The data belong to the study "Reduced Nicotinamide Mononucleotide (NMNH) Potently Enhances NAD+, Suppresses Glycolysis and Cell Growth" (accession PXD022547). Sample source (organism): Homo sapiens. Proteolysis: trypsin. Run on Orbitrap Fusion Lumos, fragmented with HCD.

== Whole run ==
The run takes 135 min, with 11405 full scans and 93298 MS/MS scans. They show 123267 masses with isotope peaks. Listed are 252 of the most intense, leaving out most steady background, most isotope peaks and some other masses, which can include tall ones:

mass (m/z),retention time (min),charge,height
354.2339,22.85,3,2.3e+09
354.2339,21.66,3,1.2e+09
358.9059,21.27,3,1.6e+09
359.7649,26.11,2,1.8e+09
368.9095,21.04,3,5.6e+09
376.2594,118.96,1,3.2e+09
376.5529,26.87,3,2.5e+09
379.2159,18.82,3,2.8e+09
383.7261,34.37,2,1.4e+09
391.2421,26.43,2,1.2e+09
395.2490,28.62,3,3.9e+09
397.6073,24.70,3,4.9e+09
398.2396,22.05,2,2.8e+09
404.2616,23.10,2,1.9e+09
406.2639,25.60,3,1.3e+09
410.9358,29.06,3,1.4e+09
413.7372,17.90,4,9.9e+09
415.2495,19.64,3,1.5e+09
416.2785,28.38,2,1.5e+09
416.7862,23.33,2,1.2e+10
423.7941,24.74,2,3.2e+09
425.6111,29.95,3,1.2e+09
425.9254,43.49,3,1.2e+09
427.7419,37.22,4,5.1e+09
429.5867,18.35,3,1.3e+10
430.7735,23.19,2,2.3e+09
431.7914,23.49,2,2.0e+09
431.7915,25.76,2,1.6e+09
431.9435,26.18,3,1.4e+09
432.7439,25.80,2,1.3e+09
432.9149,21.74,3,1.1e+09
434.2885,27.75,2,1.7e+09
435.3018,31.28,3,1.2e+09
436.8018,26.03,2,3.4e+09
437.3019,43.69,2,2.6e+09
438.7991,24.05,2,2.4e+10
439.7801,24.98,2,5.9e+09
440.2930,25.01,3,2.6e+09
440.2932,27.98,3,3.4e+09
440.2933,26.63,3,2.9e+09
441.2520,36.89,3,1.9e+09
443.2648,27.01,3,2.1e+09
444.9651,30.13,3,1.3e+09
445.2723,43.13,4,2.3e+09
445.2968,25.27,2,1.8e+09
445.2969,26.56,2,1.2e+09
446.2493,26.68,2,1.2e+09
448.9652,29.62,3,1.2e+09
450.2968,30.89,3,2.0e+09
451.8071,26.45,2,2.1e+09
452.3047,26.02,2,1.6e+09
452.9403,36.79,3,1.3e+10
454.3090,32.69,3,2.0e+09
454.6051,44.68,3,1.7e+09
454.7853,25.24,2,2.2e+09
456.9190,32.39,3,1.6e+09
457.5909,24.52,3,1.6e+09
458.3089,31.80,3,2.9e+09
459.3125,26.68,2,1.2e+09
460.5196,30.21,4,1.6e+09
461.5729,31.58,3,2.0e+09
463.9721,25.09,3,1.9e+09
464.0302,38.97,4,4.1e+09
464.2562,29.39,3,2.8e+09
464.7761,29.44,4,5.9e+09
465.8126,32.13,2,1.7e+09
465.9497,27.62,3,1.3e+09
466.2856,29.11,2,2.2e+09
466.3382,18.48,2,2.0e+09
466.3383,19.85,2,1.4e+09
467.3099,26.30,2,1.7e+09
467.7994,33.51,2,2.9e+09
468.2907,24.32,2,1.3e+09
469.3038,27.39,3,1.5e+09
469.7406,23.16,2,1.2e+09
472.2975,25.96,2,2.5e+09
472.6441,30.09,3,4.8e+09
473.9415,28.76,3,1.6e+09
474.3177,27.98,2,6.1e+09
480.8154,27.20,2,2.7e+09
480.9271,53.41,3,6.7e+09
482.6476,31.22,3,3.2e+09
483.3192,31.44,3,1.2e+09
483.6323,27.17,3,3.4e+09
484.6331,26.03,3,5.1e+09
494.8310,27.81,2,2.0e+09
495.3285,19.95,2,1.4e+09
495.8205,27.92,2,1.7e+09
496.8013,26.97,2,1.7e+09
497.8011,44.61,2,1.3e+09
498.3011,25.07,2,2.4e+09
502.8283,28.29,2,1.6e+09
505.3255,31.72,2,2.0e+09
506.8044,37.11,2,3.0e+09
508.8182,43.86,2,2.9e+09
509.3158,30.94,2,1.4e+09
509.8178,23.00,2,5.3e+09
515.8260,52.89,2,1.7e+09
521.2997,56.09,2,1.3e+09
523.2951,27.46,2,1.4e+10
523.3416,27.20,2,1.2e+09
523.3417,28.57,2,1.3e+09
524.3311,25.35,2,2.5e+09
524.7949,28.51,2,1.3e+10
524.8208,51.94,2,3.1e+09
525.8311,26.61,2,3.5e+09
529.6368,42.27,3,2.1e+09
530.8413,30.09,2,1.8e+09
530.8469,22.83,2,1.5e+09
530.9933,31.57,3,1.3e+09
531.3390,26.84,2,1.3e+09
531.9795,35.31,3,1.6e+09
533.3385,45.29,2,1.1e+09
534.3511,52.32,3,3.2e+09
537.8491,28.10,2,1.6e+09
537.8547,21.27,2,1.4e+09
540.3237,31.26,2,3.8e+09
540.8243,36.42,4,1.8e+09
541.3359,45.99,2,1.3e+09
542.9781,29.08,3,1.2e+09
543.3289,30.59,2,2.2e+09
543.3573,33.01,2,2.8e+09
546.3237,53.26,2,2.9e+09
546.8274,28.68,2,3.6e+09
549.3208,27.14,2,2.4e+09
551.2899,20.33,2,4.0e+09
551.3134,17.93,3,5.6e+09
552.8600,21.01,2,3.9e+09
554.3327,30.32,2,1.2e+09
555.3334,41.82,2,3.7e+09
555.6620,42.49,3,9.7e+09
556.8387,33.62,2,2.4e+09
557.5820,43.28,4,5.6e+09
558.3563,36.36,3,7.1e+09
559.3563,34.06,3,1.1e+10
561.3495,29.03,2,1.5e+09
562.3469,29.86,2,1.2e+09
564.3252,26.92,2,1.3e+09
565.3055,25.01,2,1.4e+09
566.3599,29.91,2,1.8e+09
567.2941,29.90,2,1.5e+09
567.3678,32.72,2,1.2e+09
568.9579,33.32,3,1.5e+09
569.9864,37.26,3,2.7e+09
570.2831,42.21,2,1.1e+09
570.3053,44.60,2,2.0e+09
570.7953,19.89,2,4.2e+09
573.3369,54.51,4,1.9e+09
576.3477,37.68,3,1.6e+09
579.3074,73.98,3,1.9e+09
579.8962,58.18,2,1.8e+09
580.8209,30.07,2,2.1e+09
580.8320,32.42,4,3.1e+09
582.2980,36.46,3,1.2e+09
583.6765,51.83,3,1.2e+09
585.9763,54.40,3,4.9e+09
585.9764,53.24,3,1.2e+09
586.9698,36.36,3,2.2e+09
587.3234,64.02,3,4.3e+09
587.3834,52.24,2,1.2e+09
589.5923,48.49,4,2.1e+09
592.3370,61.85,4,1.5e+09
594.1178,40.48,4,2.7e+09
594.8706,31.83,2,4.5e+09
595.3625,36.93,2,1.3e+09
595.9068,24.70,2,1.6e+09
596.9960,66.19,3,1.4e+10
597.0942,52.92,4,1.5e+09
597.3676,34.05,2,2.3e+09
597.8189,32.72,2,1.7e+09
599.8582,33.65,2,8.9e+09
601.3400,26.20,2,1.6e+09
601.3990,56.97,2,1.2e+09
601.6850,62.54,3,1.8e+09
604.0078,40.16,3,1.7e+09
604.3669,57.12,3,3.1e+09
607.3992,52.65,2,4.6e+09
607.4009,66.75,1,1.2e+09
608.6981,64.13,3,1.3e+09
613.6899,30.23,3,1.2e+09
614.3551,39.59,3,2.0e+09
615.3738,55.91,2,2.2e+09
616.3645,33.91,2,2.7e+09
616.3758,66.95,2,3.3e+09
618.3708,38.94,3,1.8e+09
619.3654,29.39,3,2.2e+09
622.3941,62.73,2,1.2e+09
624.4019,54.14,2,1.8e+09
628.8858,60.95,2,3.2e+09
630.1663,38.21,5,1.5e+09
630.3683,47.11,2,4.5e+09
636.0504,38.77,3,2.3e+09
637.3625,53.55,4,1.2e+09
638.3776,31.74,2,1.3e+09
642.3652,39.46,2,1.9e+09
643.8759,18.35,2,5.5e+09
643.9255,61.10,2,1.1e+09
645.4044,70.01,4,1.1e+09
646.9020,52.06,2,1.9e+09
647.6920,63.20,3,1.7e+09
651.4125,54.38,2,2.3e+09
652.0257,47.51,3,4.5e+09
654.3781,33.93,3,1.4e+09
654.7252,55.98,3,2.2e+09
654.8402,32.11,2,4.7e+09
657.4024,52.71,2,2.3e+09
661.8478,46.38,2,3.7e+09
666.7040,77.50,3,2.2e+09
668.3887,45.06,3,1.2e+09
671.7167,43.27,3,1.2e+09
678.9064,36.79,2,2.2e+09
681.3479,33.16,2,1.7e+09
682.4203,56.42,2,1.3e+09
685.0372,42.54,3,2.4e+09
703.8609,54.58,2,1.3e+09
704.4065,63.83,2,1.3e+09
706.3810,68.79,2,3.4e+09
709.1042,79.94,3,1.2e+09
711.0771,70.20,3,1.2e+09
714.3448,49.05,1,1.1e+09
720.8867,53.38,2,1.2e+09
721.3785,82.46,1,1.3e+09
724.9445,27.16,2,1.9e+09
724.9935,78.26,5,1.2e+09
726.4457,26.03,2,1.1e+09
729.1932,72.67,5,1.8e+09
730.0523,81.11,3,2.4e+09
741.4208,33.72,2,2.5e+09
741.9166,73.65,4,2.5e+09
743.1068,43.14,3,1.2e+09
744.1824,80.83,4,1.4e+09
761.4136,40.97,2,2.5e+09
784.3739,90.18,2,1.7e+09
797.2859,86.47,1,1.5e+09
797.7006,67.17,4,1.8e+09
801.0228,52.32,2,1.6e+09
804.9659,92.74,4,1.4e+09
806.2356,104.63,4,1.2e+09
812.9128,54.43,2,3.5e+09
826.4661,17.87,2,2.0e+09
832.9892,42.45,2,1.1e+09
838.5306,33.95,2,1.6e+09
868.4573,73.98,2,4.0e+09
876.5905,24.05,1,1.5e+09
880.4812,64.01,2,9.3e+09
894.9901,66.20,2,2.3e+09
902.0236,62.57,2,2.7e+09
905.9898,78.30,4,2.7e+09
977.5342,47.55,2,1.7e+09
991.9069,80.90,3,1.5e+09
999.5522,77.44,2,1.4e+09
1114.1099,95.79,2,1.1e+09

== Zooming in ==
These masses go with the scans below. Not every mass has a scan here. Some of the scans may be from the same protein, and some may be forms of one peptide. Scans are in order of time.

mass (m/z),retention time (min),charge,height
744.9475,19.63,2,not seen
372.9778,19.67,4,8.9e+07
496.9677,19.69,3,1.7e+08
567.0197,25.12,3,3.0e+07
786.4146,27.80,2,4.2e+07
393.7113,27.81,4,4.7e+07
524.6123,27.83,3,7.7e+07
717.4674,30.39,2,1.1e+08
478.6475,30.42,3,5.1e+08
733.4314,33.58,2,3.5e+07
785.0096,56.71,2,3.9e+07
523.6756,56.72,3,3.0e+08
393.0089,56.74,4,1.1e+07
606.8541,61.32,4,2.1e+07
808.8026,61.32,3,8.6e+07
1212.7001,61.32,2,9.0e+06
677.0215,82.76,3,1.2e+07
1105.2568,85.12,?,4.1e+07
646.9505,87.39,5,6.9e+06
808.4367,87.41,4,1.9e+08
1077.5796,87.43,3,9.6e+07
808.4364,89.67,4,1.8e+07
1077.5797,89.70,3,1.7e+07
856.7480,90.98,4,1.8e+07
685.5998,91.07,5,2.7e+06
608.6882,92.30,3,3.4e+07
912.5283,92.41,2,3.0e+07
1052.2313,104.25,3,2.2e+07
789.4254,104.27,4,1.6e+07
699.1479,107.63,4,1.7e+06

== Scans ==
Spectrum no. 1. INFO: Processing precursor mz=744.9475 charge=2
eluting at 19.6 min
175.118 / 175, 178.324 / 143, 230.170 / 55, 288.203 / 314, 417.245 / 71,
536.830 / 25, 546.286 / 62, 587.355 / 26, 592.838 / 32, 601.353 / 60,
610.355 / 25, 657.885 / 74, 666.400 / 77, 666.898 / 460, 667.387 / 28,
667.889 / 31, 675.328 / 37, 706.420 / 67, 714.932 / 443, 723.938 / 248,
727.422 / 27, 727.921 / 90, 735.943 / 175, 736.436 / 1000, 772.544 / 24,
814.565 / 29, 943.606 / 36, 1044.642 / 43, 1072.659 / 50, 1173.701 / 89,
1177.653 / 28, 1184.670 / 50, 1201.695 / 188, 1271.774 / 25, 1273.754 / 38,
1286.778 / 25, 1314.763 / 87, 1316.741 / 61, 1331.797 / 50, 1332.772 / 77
Interpretation: (+229.16)-AK(+229.16)REEELR [95%]
From: Eukaryotic translation initiation factor 3 subunit A (EIF3A, Q14152)
Peak annotations:
y(1) 175.118
y(2) 288.203
y(3) 417.245
y(4) 546.286
y(5) 675.328
b(3) 814.565
b(4) 943.606
b(5) 1072.659
b(5)^2+ 536.830
b(6) 1201.695
b(6)^2+ 601.353
b(7) 1314.763
b(7)^2+ 657.885
b(6)-17 1184.670
b(6)-17^2+ 592.838
a(6) 1173.701
a(7) 1286.778
prec-18^2+ 735.943
prec-17^2+ 736.436
intact tag 230.170

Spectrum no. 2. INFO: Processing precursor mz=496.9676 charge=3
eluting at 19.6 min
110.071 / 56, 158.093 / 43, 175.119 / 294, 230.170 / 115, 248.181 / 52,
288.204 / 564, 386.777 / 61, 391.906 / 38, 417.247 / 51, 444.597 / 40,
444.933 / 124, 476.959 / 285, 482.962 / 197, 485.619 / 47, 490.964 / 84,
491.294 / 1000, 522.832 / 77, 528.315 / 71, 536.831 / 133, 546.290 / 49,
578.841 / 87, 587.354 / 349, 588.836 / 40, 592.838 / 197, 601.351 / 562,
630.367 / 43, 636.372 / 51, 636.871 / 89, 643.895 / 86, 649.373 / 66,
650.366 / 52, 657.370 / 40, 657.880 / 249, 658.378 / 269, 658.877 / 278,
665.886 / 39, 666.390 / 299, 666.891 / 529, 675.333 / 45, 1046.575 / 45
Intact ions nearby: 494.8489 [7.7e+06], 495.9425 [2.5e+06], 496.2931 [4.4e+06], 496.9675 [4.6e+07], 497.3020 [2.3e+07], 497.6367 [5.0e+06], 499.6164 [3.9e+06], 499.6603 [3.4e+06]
The same neutral mass as scan 1, at another charge and at about the same time. The peaks in common include that scan's b(5)^2+, b(6)^2+, y(1), y(2), y(3), y(4) and y(5).
Interpretation: (+229.16)-AK(+229.16)REEELR [98%]
From: Eukaryotic translation initiation factor 3 subunit A (EIF3A, Q14152)
Peak annotations:
y(1) 175.119
y(2) 288.204
y(3) 417.247
y(4) 546.290
y(5) 675.333
b(5)^2+ 536.831
b(6)^2+ 601.351
y(1)-17 158.093
b(5)-17^2+ 528.315
b(6)-17^2+ 592.838
prec-18^3+ 490.964
prec-17^3+ 491.294
intact tag 230.170

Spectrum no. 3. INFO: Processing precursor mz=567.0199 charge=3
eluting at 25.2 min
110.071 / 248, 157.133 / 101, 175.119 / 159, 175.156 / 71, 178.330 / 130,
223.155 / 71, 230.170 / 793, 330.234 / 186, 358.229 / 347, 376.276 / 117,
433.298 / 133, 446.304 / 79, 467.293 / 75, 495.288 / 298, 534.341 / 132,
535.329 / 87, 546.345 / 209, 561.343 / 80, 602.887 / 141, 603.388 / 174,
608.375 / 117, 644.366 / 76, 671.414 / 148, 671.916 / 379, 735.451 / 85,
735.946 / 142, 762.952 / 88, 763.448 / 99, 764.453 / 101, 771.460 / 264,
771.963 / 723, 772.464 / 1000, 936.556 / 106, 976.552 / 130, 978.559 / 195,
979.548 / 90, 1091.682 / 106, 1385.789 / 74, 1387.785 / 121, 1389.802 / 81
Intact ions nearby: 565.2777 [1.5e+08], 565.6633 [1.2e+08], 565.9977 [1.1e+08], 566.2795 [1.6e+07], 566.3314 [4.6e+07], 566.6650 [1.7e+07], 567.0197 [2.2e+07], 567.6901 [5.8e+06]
Interpretation: (+229.16)-QHIAEK(+229.16)TGK(+229.16) [99%]
From: Protein Niban 2 (NIBAN2, Q96TA1)
Peak annotations:
y(1) 376.276
y(2) 433.298
y(3) 534.341
y(4)^2+ 446.304
y(6) 1091.682
y(6)^2+ 546.345
y(7)^2+ 602.887
y(8)^2+ 671.414
b(1) 358.229
b(2) 495.288
b(3) 608.375
a(1) 330.234
a(2) 467.293
prec-17^3+ 561.343
Imm-H 110.071
intact tag 230.170
y(7)^2+ 13C 603.388

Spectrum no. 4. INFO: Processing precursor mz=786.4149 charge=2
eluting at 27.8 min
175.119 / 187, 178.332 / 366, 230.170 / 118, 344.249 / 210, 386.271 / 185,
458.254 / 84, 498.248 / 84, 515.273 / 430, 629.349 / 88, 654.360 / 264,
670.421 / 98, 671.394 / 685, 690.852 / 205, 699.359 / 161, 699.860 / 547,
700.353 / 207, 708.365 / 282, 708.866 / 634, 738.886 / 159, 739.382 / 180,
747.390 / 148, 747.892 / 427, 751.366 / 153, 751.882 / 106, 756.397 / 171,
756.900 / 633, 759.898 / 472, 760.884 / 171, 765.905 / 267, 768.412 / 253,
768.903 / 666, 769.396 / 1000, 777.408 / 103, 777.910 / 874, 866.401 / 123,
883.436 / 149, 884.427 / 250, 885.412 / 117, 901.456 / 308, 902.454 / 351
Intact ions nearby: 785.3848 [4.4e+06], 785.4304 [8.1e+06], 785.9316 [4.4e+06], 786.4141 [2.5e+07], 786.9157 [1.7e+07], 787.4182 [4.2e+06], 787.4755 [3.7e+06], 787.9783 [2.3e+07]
Interpretation: (+229.16)-RGLDDDRGPWR [99%]
From: Eukaryotic translation initiation factor 3 subunit A (EIF3A, Q14152)
Peak annotations:
y(1) 175.119
y(3) 458.254
y(4) 515.273
b(1) 386.271
b(6) 901.456
b(10)^2+ 699.359
y(4)-17 498.248
b(5)-18 768.412
b(5)-17 769.396
b(6)-17 884.427
b(10)-17^2+ 690.852
prec-18^2+ 777.408
intact tag 230.170
b(6) 13C 902.454

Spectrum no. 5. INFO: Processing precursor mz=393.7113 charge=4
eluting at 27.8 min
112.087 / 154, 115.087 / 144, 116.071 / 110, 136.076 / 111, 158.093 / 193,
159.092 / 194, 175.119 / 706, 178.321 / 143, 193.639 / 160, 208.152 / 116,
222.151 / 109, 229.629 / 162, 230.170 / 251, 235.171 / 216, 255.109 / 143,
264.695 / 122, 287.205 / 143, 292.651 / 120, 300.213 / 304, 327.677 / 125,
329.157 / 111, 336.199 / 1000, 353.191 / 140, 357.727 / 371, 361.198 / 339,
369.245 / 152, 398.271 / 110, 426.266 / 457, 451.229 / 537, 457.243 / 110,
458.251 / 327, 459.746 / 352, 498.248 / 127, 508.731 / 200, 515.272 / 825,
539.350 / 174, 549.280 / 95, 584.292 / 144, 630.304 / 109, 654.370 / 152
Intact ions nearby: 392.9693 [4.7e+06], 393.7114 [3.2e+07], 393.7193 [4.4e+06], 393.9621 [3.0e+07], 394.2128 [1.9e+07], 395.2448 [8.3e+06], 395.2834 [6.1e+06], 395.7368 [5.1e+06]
Same neutral mass as scan 4, in a different charge state and at about the same time. The peaks in common include scan 4's y(1), y(3) and y(4).
Interpretation: (+229.16)-RGLDDDRGPWR [99%]
From: Eukaryotic translation initiation factor 3 subunit A (EIF3A, Q14152)
Peak annotations:
y(1) 175.119
y(2) 361.198
y(3) 458.251
y(3)^2+ 229.629
y(4) 515.272
y(8)^2+ 508.731
b(1)^2+ 193.639
b(2)^2+ 222.151
b(6)^2+ 451.229
b(7)^3+ 353.191
y(1)-17 158.093
y(4)-17 498.248
y(5)-17^2+ 327.677
b(2)-17 426.266
b(3)-17 539.350
b(8)-17^2+ 549.280
internal-DRG 329.157
Imm-R-17 112.087
Imm-W 159.092
intact tag 230.170

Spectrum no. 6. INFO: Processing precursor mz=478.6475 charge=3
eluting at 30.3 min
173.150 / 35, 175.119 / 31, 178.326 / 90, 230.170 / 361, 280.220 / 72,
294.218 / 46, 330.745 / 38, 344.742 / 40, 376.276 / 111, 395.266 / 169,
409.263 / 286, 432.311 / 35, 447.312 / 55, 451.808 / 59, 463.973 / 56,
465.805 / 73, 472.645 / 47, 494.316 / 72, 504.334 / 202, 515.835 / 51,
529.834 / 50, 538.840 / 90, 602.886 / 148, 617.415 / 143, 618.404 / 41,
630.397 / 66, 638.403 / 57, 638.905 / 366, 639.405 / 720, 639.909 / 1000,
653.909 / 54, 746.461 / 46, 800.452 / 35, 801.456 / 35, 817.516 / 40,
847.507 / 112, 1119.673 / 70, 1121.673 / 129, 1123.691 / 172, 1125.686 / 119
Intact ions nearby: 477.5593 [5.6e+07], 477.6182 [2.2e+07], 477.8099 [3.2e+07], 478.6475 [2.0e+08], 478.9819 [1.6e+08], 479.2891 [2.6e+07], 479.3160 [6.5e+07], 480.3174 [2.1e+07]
Interpretation: (+229.16)-K(+229.16)TELGAK(+229.16) [99%]
From: Eukaryotic translation initiation factor 3 subunit A (EIF3A, Q14152)
Peak annotations:
y(1) 376.276
y(2) 447.312
y(3) 504.334
y(4) 617.415
y(5) 746.461
y(6) 847.507
b(1)^2+ 294.218
b(2)^2+ 344.742
b(3) 817.516
b(3)^2+ 409.263
b(4)^2+ 465.805
b(5)^2+ 494.316
b(6)^2+ 529.834
prec-18^3+ 472.645
intact tag 230.170

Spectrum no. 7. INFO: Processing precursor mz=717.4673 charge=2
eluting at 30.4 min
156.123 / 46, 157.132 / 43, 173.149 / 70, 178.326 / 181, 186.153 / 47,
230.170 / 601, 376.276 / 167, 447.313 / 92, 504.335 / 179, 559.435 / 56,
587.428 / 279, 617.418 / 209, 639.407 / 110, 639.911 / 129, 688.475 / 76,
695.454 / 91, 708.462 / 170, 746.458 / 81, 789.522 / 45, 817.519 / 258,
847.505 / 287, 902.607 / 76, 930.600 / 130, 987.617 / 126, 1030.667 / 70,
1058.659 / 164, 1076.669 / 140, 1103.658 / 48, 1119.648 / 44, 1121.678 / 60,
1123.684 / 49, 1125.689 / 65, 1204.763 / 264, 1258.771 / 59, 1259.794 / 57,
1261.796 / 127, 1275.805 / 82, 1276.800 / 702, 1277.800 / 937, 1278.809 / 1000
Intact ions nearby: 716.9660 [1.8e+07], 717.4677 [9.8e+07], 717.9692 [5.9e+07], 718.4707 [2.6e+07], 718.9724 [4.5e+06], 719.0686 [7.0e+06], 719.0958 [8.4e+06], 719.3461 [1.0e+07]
Same neutral mass as scan 6, at another charge and at about the same time. Recurring here: scan 6's b(3), y(1), y(2), y(3), y(4), y(5) and y(6).
Interpretation: (+229.16)-K(+229.16)TELGAK(+229.16) [99%]
From: Eukaryotic translation initiation factor 3 subunit A (EIF3A, Q14152)
Peak annotations:
y(1) 376.276
y(2) 447.313
y(3) 504.335
y(4) 617.418
y(5) 746.458
y(6) 847.505
b(1) 587.428
b(2) 688.475
b(3) 817.519
b(4) 930.600
b(5) 987.617
b(6) 1058.659
a(1) 559.435
a(3) 789.522
a(4) 902.607
a(6) 1030.667
prec-18^2+ 708.462
intact tag 230.170

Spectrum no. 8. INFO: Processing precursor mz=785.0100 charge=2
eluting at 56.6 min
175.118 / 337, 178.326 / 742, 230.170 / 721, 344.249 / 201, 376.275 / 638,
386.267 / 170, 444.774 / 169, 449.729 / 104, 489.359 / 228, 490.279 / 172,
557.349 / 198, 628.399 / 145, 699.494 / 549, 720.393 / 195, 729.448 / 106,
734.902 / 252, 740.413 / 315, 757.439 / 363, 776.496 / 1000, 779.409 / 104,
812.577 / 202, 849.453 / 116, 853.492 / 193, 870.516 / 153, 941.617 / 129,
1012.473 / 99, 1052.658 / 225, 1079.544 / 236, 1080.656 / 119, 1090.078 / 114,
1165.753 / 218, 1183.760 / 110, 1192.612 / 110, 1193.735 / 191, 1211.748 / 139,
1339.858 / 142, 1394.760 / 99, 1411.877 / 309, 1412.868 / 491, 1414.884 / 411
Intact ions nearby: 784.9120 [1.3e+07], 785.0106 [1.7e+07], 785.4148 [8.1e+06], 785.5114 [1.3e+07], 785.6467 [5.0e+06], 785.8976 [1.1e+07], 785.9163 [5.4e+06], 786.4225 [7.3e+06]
Interpretation: (+229.16)-RLEEIPLIK(+229.16) [99%]
From: Eukaryotic translation initiation factor 3 subunit A (EIF3A, Q14152)
Peak annotations:
y(1) 376.275
y(2) 489.359
y(4) 699.494
y(5) 812.577
y(6) 941.617
y(8) 1183.760
b(1) 386.267
b(3) 628.399
b(4) 757.439
b(5) 870.516
b(7) 1080.656
b(8) 1193.735
y(7)-18 1052.658
y(8)-18 1165.753
b(4)-17 740.413
b(5)-17 853.492
prec-17^2+ 776.496
intact tag 230.170

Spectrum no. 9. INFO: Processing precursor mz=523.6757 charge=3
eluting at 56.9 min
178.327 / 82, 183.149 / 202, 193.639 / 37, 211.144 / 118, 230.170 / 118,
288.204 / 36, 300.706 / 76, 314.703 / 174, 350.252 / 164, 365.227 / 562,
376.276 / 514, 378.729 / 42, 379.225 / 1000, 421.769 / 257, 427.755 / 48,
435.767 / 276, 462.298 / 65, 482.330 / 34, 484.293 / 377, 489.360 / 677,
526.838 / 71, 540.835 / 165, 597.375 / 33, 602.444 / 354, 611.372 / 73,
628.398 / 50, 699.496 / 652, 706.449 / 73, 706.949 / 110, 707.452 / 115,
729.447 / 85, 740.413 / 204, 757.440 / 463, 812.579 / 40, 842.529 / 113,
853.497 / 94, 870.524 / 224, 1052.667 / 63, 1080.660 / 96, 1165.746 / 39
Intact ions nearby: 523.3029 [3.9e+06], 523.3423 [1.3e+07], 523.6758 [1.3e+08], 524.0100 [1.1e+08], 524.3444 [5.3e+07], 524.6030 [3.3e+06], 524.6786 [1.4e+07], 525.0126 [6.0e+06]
The same neutral mass as scan 8, at another charge and at about the same time. Recurring here: that scan's b(3), b(4), b(5), b(7), y(1), y(2), y(4) and y(5).
Interpretation: (+229.16)-RLEEIPLIK(+229.16) [99%]
From: Eukaryotic translation initiation factor 3 subunit A (EIF3A, Q14152)
Peak annotations:
y(1) 376.276
y(2) 489.360
y(3) 602.444
y(4) 699.496
y(4)^2+ 350.252
y(5) 812.579
b(1)^2+ 193.639
b(3) 628.398
b(3)^2+ 314.703
b(4) 757.440
b(4)^2+ 379.225
b(5) 870.524
b(5)^2+ 435.767
b(6)^2+ 484.293
b(7) 1080.660
b(7)^2+ 540.835
b(8)^2+ 597.375
y(8)-18 1165.746
b(2)-17 482.330
b(3)-17 611.372
b(4)-17 740.413
b(5)-17 853.497
a(4) 729.447
a(5) 842.529
a(7) 1052.667
internal-IP-28 183.149
internal-IP 211.144
intact tag 230.170

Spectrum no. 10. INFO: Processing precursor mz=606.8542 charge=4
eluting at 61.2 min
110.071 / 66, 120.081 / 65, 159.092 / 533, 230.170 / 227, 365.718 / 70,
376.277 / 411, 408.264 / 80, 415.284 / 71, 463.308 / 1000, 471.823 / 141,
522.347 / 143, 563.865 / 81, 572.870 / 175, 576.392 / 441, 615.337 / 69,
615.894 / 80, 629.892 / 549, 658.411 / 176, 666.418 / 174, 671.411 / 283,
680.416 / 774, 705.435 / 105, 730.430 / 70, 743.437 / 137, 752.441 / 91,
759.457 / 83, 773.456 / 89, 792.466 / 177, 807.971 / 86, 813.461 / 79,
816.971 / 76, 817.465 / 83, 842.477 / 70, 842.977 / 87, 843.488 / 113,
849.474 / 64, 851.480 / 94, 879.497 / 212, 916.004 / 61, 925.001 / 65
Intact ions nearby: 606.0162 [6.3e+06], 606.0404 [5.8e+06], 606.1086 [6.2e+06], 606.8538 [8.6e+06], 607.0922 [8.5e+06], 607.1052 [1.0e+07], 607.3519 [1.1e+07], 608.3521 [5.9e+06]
Interpretation: (+229.16)-EK(+229.16)ILTTNTWSSELSK(+229.16) [98%]
From: UDP-glucose 6-dehydrogenase (UGDH, O60701)
Peak annotations:
y(1) 376.277
y(2) 463.308
y(3) 576.392
y(4) 705.435
y(5) 792.466
y(6) 879.497
b(3)^2+ 415.284
b(4)^2+ 471.823
b(5)^2+ 522.347
b(6)^2+ 572.870
b(7)^2+ 629.892
b(8)^2+ 680.416
b(9)^2+ 773.456
b(10)^2+ 816.971
b(12)^2+ 925.001
b(6)-18^2+ 563.865
b(8)-18^2+ 671.411
b(10)-18^2+ 807.971
b(11)-18^2+ 851.480
b(12)-18^2+ 916.004
Imm-W 159.092
intact tag 230.170

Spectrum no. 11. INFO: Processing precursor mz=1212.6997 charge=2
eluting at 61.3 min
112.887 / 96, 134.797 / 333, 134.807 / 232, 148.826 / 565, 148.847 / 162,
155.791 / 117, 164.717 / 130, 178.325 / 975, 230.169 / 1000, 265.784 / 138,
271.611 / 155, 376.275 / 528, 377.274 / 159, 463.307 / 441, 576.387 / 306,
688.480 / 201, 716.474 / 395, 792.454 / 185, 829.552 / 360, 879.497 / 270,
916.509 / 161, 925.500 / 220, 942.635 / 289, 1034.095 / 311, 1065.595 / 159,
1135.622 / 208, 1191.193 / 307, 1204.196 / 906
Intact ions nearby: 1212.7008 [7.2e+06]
The same neutral mass as scan 10, at another charge and at about the same time. The peaks in common include that scan's y(1), y(2), y(3), y(5) and y(6).
Interpretation: (+229.16)-EK(+229.16)ILTTNTWSSELSK(+229.16) [99%]
From: UDP-glucose 6-dehydrogenase (UGDH, O60701)
Peak annotations:
y(1) 376.275
y(2) 463.307
y(3) 576.387
y(5) 792.454
y(6) 879.497
b(2) 716.474
b(3) 829.552
b(4) 942.635
a(2) 688.480
prec-17^2+ 1204.196
intact tag 230.169

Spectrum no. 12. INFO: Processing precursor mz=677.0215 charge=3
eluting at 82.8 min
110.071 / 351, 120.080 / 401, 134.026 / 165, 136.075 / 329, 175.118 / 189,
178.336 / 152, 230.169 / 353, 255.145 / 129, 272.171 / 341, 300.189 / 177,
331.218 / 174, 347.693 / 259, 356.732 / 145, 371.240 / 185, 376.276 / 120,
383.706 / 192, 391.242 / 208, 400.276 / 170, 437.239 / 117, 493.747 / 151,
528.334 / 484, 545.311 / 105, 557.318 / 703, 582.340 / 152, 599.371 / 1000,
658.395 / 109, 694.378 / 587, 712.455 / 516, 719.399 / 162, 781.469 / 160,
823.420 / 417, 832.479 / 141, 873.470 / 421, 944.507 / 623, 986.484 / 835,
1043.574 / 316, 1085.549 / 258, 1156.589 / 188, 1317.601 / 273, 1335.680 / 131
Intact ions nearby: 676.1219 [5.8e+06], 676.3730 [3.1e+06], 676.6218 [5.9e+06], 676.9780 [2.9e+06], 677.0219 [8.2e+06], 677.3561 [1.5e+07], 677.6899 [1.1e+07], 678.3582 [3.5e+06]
Interpretation: none found

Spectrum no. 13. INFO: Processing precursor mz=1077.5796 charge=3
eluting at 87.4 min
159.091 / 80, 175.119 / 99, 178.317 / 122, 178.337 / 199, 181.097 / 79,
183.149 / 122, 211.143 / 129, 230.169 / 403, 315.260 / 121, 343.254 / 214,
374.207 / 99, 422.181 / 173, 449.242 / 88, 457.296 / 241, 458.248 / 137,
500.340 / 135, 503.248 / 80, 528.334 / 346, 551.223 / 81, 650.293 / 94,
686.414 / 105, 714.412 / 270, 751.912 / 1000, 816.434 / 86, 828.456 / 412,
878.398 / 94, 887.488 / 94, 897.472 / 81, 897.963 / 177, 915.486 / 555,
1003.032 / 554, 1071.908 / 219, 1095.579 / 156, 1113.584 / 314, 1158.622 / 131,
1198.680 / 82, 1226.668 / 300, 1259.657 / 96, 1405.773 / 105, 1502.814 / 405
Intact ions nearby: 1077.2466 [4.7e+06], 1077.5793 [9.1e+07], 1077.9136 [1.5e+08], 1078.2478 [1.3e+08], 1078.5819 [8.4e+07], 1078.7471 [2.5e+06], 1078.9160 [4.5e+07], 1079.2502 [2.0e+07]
Interpretation: (+229.16)-INAWNSPTLPIYEPGLK(+229.16)EVVESC(+57.02)R [99%]
From: UDP-glucose 6-dehydrogenase (UGDH, O60701)
Peak annotations:
y(1) 175.119
y(3) 422.181
y(4) 551.223
y(5) 650.293
y(7) 878.398
y(10) 1405.773
y(11) 1502.814
y(11)^2+ 751.912
y(12)^2+ 816.434
y(13)^2+ 897.963
y(15)^2+ 1003.032
y(18)^2+ 1158.622
b(1) 343.254
b(2) 457.296
b(3) 528.334
b(4) 714.412
b(5) 828.456
b(6) 915.486
b(8) 1113.584
b(9) 1226.668
b(6)-18 897.472
b(8)-18 1095.579
a(1) 315.260
a(3) 500.340
a(4) 686.414
a(6) 887.488
a(9) 1198.680
prec-17^3+ 1071.908
internal-LP-28 183.149
internal-LP 211.143
internal-PIY 374.207
internal-PIYE 503.248
Imm-W 159.091
intact tag 230.169

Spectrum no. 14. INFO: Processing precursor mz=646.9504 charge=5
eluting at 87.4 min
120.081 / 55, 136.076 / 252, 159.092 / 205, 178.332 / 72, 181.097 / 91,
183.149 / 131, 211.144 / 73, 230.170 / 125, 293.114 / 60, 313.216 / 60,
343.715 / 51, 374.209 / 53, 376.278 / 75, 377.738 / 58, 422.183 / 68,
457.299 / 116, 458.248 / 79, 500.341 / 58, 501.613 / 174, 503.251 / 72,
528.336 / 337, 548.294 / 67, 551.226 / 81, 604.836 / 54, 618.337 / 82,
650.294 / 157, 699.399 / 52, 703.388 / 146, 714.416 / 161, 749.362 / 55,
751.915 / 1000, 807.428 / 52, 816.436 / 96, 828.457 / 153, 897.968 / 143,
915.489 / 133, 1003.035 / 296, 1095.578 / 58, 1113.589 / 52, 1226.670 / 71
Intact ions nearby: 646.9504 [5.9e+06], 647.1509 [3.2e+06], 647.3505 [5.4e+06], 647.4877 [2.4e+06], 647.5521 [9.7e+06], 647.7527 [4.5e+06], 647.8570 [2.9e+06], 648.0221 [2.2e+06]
Same neutral mass as scan 13, at another charge and at about the same time. The peaks in common include scan 13's b(9), y(3), y(4), y(5), y(11)^2+, y(12)^2+, y(13)^2+ and y(15)^2+.
Interpretation: (+229.16)-INAWNSPTLPIYEPGLK(+229.16)EVVESC(+57.02)R [99%]
From: UDP-glucose 6-dehydrogenase (UGDH, O60701)
Peak annotations:
y(3) 422.183
y(4) 551.226
y(5) 650.294
y(6) 749.362
y(8)^2+ 618.337
y(10)^2+ 703.388
y(11)^2+ 751.915
y(11)^3+ 501.613
y(12)^2+ 816.436
y(13)^2+ 897.968
y(15)^2+ 1003.035
b(2) 457.299
b(3) 528.336
b(4) 714.416
b(5) 828.457
b(6) 915.489
b(8) 1113.589
b(9) 1226.670
y(12)-18^2+ 807.428
b(8)-18 1095.578
a(3) 500.341
internal-LP-28 183.149
internal-LP 211.144
internal-YE 293.114
internal-PIY 374.209
internal-PIYE 503.251
Imm-Y 136.076
Imm-W 159.092
intact tag 230.170

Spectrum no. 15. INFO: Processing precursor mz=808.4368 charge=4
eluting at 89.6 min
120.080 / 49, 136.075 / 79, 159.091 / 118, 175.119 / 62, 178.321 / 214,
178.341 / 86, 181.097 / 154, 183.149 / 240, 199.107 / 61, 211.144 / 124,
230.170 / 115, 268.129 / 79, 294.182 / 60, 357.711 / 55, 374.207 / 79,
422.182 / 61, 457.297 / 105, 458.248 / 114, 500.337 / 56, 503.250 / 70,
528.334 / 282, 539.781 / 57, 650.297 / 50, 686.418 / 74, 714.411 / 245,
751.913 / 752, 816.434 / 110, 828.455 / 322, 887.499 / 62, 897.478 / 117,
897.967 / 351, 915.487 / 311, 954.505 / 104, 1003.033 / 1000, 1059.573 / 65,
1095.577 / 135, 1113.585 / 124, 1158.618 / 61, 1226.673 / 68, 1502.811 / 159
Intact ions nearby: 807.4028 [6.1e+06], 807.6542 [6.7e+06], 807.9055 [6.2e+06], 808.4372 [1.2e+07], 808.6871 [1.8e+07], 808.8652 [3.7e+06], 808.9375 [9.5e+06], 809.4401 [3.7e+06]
The same neutral mass as scan 13, in a different charge state, but 2 min later. The peaks in common include that scan's y(3), y(5), y(11), y(11)^2+, y(12)^2+, y(13)^2+, y(15)^2+ and y(18)^2+.
Interpretation: (+229.16)-INAWNSPTLPIYEPGLK(+229.16)EVVESC(+57.02)R [99%]
From: UDP-glucose 6-dehydrogenase (UGDH, O60701)
Peak annotations:
y(1) 175.119
y(3) 422.182
y(5) 650.297
y(11) 1502.811
y(11)^2+ 751.913
y(12)^2+ 816.434
y(13)^2+ 897.967
y(14)^2+ 954.505
y(15)^2+ 1003.033
y(16)^2+ 1059.573
y(18)^2+ 1158.618
b(2) 457.297
b(3) 528.334
b(4) 714.411
b(5) 828.455
b(6) 915.487
b(8) 1113.585
b(9) 1226.673
b(6)-18 897.478
b(8)-18 1095.577
a(3) 500.337
a(4) 686.418
internal-PT-18 181.097
internal-LP-28 183.149
internal-PT 199.107
internal-LP 211.144
internal-PIY 374.207
internal-PIYE 503.250
Imm-Y 136.075
Imm-W 159.091
intact tag 230.170

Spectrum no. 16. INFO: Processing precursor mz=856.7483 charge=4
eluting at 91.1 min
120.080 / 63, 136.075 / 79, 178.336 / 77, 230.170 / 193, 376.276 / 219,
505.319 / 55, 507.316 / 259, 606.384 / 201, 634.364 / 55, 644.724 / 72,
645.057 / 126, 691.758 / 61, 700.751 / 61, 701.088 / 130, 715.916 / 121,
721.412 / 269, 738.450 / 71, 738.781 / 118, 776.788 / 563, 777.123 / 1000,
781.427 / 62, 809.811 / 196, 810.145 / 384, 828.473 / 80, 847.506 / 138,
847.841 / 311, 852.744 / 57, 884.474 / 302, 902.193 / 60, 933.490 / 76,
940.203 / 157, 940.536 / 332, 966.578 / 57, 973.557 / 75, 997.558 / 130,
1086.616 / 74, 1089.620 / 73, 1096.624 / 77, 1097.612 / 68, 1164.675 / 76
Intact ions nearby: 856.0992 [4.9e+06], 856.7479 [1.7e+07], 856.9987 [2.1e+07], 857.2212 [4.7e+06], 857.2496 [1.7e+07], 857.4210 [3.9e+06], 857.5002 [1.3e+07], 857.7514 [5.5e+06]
Interpretation: (+229.16)-ANEFLEVGK(+229.16)K(+229.16)QPALDVLYDVMK(+229.16) [99%]
From: Eukaryotic translation initiation factor 3 subunit A (EIF3A, Q14152)
Peak annotations:
y(1) 376.276
y(2) 507.316
y(3) 606.384
y(4) 721.412
y(5) 884.474
y(6) 997.558
y(7) 1096.624
b(6) 933.490
b(11)^2+ 966.578
b(11)^3+ 644.724
b(13)^3+ 700.751
b(14)^3+ 738.450
b(15)^2+ 1164.675
b(15)^3+ 776.788
b(16)^3+ 809.811
b(17)^3+ 847.506
b(19)^3+ 940.203
Imm-F 120.080
Imm-Y 136.075
intact tag 230.170
b(11)^3+ 13C 645.057
b(13)^3+ 13C 701.088
b(14)^3+ 13C 738.781
b(15)^3+ 13C 777.123
b(16)^3+ 13C 810.145
b(17)^3+ 13C 847.841
b(19)^3+ 13C 940.536

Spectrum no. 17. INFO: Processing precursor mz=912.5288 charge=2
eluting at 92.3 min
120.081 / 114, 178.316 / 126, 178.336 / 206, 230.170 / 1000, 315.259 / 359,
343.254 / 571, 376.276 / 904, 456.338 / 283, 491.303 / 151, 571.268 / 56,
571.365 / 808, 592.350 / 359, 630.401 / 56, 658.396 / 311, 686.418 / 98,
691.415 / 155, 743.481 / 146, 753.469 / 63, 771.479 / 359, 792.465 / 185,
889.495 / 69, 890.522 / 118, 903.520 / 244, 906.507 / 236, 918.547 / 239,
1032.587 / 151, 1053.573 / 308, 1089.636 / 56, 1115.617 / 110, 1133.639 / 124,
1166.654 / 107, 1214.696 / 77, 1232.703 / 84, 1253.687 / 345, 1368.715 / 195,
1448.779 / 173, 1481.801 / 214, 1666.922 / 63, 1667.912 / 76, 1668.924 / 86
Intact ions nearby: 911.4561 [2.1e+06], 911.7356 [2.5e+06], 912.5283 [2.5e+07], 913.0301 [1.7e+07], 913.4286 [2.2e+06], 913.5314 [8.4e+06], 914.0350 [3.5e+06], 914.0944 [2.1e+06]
Interpretation: (+229.16)-IIDSLFNTVTDK(+229.16) [99%]
From: UDP-glucose 6-dehydrogenase (UGDH, O60701)
Peak annotations:
y(1) 376.276
y(2) 491.303
y(3) 592.350
y(4) 691.415
y(5) 792.465
y(6) 906.507
y(7) 1053.573
y(8) 1166.654
y(9) 1253.687
y(10) 1368.715
y(11) 1481.801
b(1) 343.254
b(2) 456.338
b(3) 571.365
b(4) 658.396
b(5) 771.479
b(6) 918.547
b(7) 1032.587
b(8) 1133.639
b(9) 1232.703
b(11) 1448.779
b(5)-18 753.469
b(8)-18 1115.617
b(9)-18 1214.696
a(1) 315.259
a(4) 630.401
a(5) 743.481
prec-18^2+ 903.520
Imm-F 120.081
intact tag 230.170

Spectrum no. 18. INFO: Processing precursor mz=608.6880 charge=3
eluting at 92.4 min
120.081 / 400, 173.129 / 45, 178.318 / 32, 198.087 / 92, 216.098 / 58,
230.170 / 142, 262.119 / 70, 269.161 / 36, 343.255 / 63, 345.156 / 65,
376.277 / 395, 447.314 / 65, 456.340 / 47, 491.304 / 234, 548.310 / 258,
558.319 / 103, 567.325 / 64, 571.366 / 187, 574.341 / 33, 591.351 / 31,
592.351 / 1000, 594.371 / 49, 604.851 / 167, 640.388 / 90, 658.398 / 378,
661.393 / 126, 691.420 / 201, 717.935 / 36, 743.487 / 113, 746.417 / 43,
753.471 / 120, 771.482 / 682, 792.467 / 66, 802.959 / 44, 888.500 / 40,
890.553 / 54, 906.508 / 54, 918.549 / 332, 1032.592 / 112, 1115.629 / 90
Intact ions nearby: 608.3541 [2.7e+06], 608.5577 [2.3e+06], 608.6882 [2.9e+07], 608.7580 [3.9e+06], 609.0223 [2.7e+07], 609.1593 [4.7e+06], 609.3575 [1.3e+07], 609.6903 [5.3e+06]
The same neutral mass as scan 17, in a different charge state and at about the same time. Recurring here: scan 17's b(6), b(7), y(1), y(2), y(3), y(4), y(5) and y(6).
Interpretation: (+229.16)-IIDSLFNTVTDK(+229.16) [99%]
From: UDP-glucose 6-dehydrogenase (UGDH, O60701)
Peak annotations:
y(1) 376.277
y(2) 491.304
y(3) 592.351
y(4) 691.420
y(5) 792.467
y(6) 906.508
b(1) 343.255
b(2) 456.340
b(3) 571.366
b(4) 658.398
b(5) 771.482
b(6) 918.549
b(7) 1032.592
y(3)-18 574.341
y(6)-18 888.500
b(4)-18 640.388
b(5)-18 753.471
b(8)-18 1115.629
a(5) 743.487
a(6) 890.553
internal-NT-18 198.087
internal-NT 216.098
internal-FN 262.119
Imm-F 120.081
intact tag 230.170

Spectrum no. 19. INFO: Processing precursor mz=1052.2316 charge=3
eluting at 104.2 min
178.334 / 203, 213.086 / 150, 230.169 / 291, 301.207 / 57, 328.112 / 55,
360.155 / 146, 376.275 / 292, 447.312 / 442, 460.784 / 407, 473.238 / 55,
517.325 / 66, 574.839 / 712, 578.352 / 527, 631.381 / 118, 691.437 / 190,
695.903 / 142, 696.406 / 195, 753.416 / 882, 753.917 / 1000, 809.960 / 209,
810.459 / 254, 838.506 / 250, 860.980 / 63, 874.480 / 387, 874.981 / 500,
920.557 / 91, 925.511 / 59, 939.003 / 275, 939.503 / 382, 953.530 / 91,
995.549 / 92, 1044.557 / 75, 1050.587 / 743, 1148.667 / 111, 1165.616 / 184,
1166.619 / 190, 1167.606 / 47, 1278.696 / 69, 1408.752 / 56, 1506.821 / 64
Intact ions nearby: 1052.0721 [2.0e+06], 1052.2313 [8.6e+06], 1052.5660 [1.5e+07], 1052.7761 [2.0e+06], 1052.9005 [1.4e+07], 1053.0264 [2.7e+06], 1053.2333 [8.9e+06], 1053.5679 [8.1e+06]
Interpretation: (+229.16)-AFK(+229.16)DIDIEDLEELDPDFIMAK(+229.16) [99%]
From: Eukaryotic translation initiation factor 3 subunit A (EIF3A, Q14152)
Peak annotations:
y(1) 376.275
y(2) 447.312
y(3) 578.352
y(4) 691.437
y(5) 838.506
y(6) 953.530
y(7) 1050.587
y(8) 1165.616
y(9) 1278.696
b(1) 301.207
b(4) 920.557
b(4)^2+ 460.784
b(5)^2+ 517.325
b(6) 1148.667
b(6)^2+ 574.839
b(7)^2+ 631.381
b(8)^2+ 695.903
b(9)^2+ 753.416
b(10)^2+ 809.960
b(11)^2+ 874.480
b(12)^2+ 939.003
b(13)^2+ 995.549
internal-DP 213.086
internal-DPD 328.112
internal-PDF 360.155
internal-PDFI 473.238
intact tag 230.169
b(8)^2+ 13C 696.406
b(9)^2+ 13C 753.917
b(10)^2+ 13C 810.459
b(11)^2+ 13C 874.981
b(12)^2+ 13C 939.503
y(8) 13C 1166.619

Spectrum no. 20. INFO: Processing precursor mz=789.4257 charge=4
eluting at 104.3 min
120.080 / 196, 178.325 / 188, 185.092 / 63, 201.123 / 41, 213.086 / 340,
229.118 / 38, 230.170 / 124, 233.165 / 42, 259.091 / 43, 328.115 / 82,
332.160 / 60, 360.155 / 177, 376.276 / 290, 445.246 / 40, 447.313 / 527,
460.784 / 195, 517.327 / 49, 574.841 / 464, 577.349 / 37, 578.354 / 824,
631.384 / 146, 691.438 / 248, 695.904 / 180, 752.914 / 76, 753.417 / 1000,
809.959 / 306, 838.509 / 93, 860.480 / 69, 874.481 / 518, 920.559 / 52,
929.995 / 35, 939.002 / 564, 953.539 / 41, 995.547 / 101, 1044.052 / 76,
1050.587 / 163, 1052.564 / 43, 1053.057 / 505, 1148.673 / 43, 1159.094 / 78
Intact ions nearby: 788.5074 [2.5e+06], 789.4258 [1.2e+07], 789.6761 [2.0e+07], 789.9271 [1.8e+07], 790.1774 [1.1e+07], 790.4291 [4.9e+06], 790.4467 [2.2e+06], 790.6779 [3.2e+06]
The same neutral mass as scan 19, in a different charge state and at about the same time. Recurring here: that scan's b(13)^2+, y(1), y(2), y(3), y(4), y(5), y(6) and y(7).
Interpretation: (+229.16)-AFK(+229.16)DIDIEDLEELDPDFIMAK(+229.16) [99%]
From: Eukaryotic translation initiation factor 3 subunit A (EIF3A, Q14152)
Peak annotations:
y(1) 376.276
y(2) 447.313
y(3) 578.354
y(4) 691.438
y(5) 838.509
y(6) 953.539
y(7) 1050.587
b(4) 920.559
b(4)^2+ 460.784
b(5)^2+ 517.327
b(6) 1148.673
b(6)^2+ 574.841
b(7)^2+ 631.384
b(8)^2+ 695.904
b(9)^2+ 753.417
b(10)^2+ 809.959
b(11)^2+ 874.481
b(12)^2+ 939.002
b(13)^2+ 995.547
b(14)^2+ 1053.057
b(16)^2+ 1159.094
b(12)-18^2+ 929.995
b(14)-18^2+ 1044.052
internal-DP-28 185.092
internal-DI-28 201.123
internal-DP 213.086
internal-DI 229.118
internal-EE 259.091
internal-DPD 328.115
internal-PDF 360.155
Imm-F 120.080
intact tag 230.170

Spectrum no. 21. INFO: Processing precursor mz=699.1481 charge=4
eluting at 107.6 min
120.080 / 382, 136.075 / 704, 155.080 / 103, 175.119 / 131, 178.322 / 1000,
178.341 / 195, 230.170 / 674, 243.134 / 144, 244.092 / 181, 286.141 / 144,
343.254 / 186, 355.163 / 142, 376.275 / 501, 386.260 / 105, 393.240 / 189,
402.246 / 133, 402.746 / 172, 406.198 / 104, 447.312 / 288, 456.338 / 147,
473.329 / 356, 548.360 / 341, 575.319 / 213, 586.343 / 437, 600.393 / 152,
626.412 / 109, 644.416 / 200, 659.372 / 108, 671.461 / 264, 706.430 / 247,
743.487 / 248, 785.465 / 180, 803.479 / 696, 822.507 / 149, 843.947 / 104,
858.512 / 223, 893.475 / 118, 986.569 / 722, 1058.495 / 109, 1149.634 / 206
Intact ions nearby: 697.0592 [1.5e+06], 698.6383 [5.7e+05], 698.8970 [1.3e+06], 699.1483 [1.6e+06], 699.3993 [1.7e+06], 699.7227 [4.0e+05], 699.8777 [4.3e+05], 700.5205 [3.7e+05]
Interpretation: (+229.16)-ILTSVDQYLELIGN(+0.98)SLPGTTAK(+229.16) picked at isotope +1 [90%]
From: Protein Niban 2 (NIBAN2, Q96TA1)
Peak annotations:
y(1) 376.275
y(2) 447.312
y(3) 548.360
y(5) 706.430
y(6) 803.479
y(6)^2+ 402.246
b(1) 343.254
b(2) 456.338
b(4) 644.416
b(5) 743.487
b(6) 858.512
b(7) 986.569
b(8) 1149.634
y(6)-18 785.465
y(6)-18^2+ 393.240
b(4)-18 626.412
internal-PG 155.080
internal-LE 243.134
internal-DQ 244.092
internal-IGN(+0.98) 286.141
internal-YLE 406.198
Imm-Y 136.075
intact tag 230.170
y(6)^2+ 13C 402.746

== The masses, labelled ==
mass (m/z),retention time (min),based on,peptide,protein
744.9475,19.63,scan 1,(+229.16)-AK(+229.16)REEELR,EIF3A
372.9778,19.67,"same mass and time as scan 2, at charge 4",(+229.16)-AK(+229.16)REEELR,EIF3A
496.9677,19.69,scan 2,(+229.16)-AK(+229.16)REEELR,EIF3A
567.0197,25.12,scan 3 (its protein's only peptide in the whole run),(+229.16)-QHIAEK(+229.16)TGK(+229.16),NIBAN2 (rests on one peptide)
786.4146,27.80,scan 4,(+229.16)-RGLDDDRGPWR,EIF3A
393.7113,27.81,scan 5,(+229.16)-RGLDDDRGPWR,EIF3A
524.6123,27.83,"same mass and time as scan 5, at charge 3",(+229.16)-RGLDDDRGPWR,EIF3A
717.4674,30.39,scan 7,(+229.16)-K(+229.16)TELGAK(+229.16),EIF3A
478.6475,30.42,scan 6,(+229.16)-K(+229.16)TELGAK(+229.16),EIF3A
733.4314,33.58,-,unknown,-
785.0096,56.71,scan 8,(+229.16)-RLEEIPLIK(+229.16),EIF3A
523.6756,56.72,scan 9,(+229.16)-RLEEIPLIK(+229.16),EIF3A
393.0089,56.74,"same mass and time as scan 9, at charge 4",(+229.16)-RLEEIPLIK(+229.16),EIF3A
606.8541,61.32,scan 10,(+229.16)-EK(+229.16)ILTTNTWSSELSK(+229.16),UGDH
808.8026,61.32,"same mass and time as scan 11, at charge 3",(+229.16)-EK(+229.16)ILTTNTWSSELSK(+229.16),UGDH
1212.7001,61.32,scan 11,(+229.16)-EK(+229.16)ILTTNTWSSELSK(+229.16),UGDH
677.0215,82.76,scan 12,unknown,-
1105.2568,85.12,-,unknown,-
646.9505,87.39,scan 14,(+229.16)-INAWNSPTLPIYEPGLK(+229.16)EVVESC(+57.02)R,UGDH
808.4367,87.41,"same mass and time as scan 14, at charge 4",(+229.16)-INAWNSPTLPIYEPGLK(+229.16)EVVESC(+57.02)R,UGDH
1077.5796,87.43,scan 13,(+229.16)-INAWNSPTLPIYEPGLK(+229.16)EVVESC(+57.02)R,UGDH
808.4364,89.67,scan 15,(+229.16)-INAWNSPTLPIYEPGLK(+229.16)EVVESC(+57.02)R,UGDH
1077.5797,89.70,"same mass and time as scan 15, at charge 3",(+229.16)-INAWNSPTLPIYEPGLK(+229.16)EVVESC(+57.02)R,UGDH
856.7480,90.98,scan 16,(+229.16)-ANEFLEVGK(+229.16)K(+229.16)QPALDVLYDVMK(+229.16),EIF3A
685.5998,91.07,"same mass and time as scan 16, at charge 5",(+229.16)-ANEFLEVGK(+229.16)K(+229.16)QPALDVLYDVMK(+229.16),EIF3A
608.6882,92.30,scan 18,(+229.16)-IIDSLFNTVTDK(+229.16),UGDH
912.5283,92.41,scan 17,(+229.16)-IIDSLFNTVTDK(+229.16),UGDH
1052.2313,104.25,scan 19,(+229.16)-AFK(+229.16)DIDIEDLEELDPDFIMAK(+229.16),EIF3A
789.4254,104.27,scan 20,(+229.16)-AFK(+229.16)DIDIEDLEELDPDFIMAK(+229.16),EIF3A
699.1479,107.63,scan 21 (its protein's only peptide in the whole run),(+229.16)-ILTSVDQYLELIGN(+0.98)SLPGTTAK(+229.16) picked at isotope +1,NIBAN2 (rests on one peptide)

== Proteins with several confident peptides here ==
- Scans 1, 2, 4, 5, 6, 7, 8, 9, 16, 19 and 20: 6 peptides of Eukaryotic translation initiation factor 3 subunit A (EIF3A, Q14152). These scans cover residues 15-36, 645-672, 703-711, 835-842 and 1111-1121 of its 1382 residues.
- Scans 3 and 21: 2 peptides of Protein Niban 2 (NIBAN2, Q96TA1). These scans cover residues 15-23 and 124-145 of its 746 residues.
- Scans 10, 11, 13, 14, 15, 17 and 18: 3 peptides of UDP-glucose 6-dehydrogenase (UGDH, O60701). These scans cover residues 42-65, 206-220 and 318-329 of its 494 residues.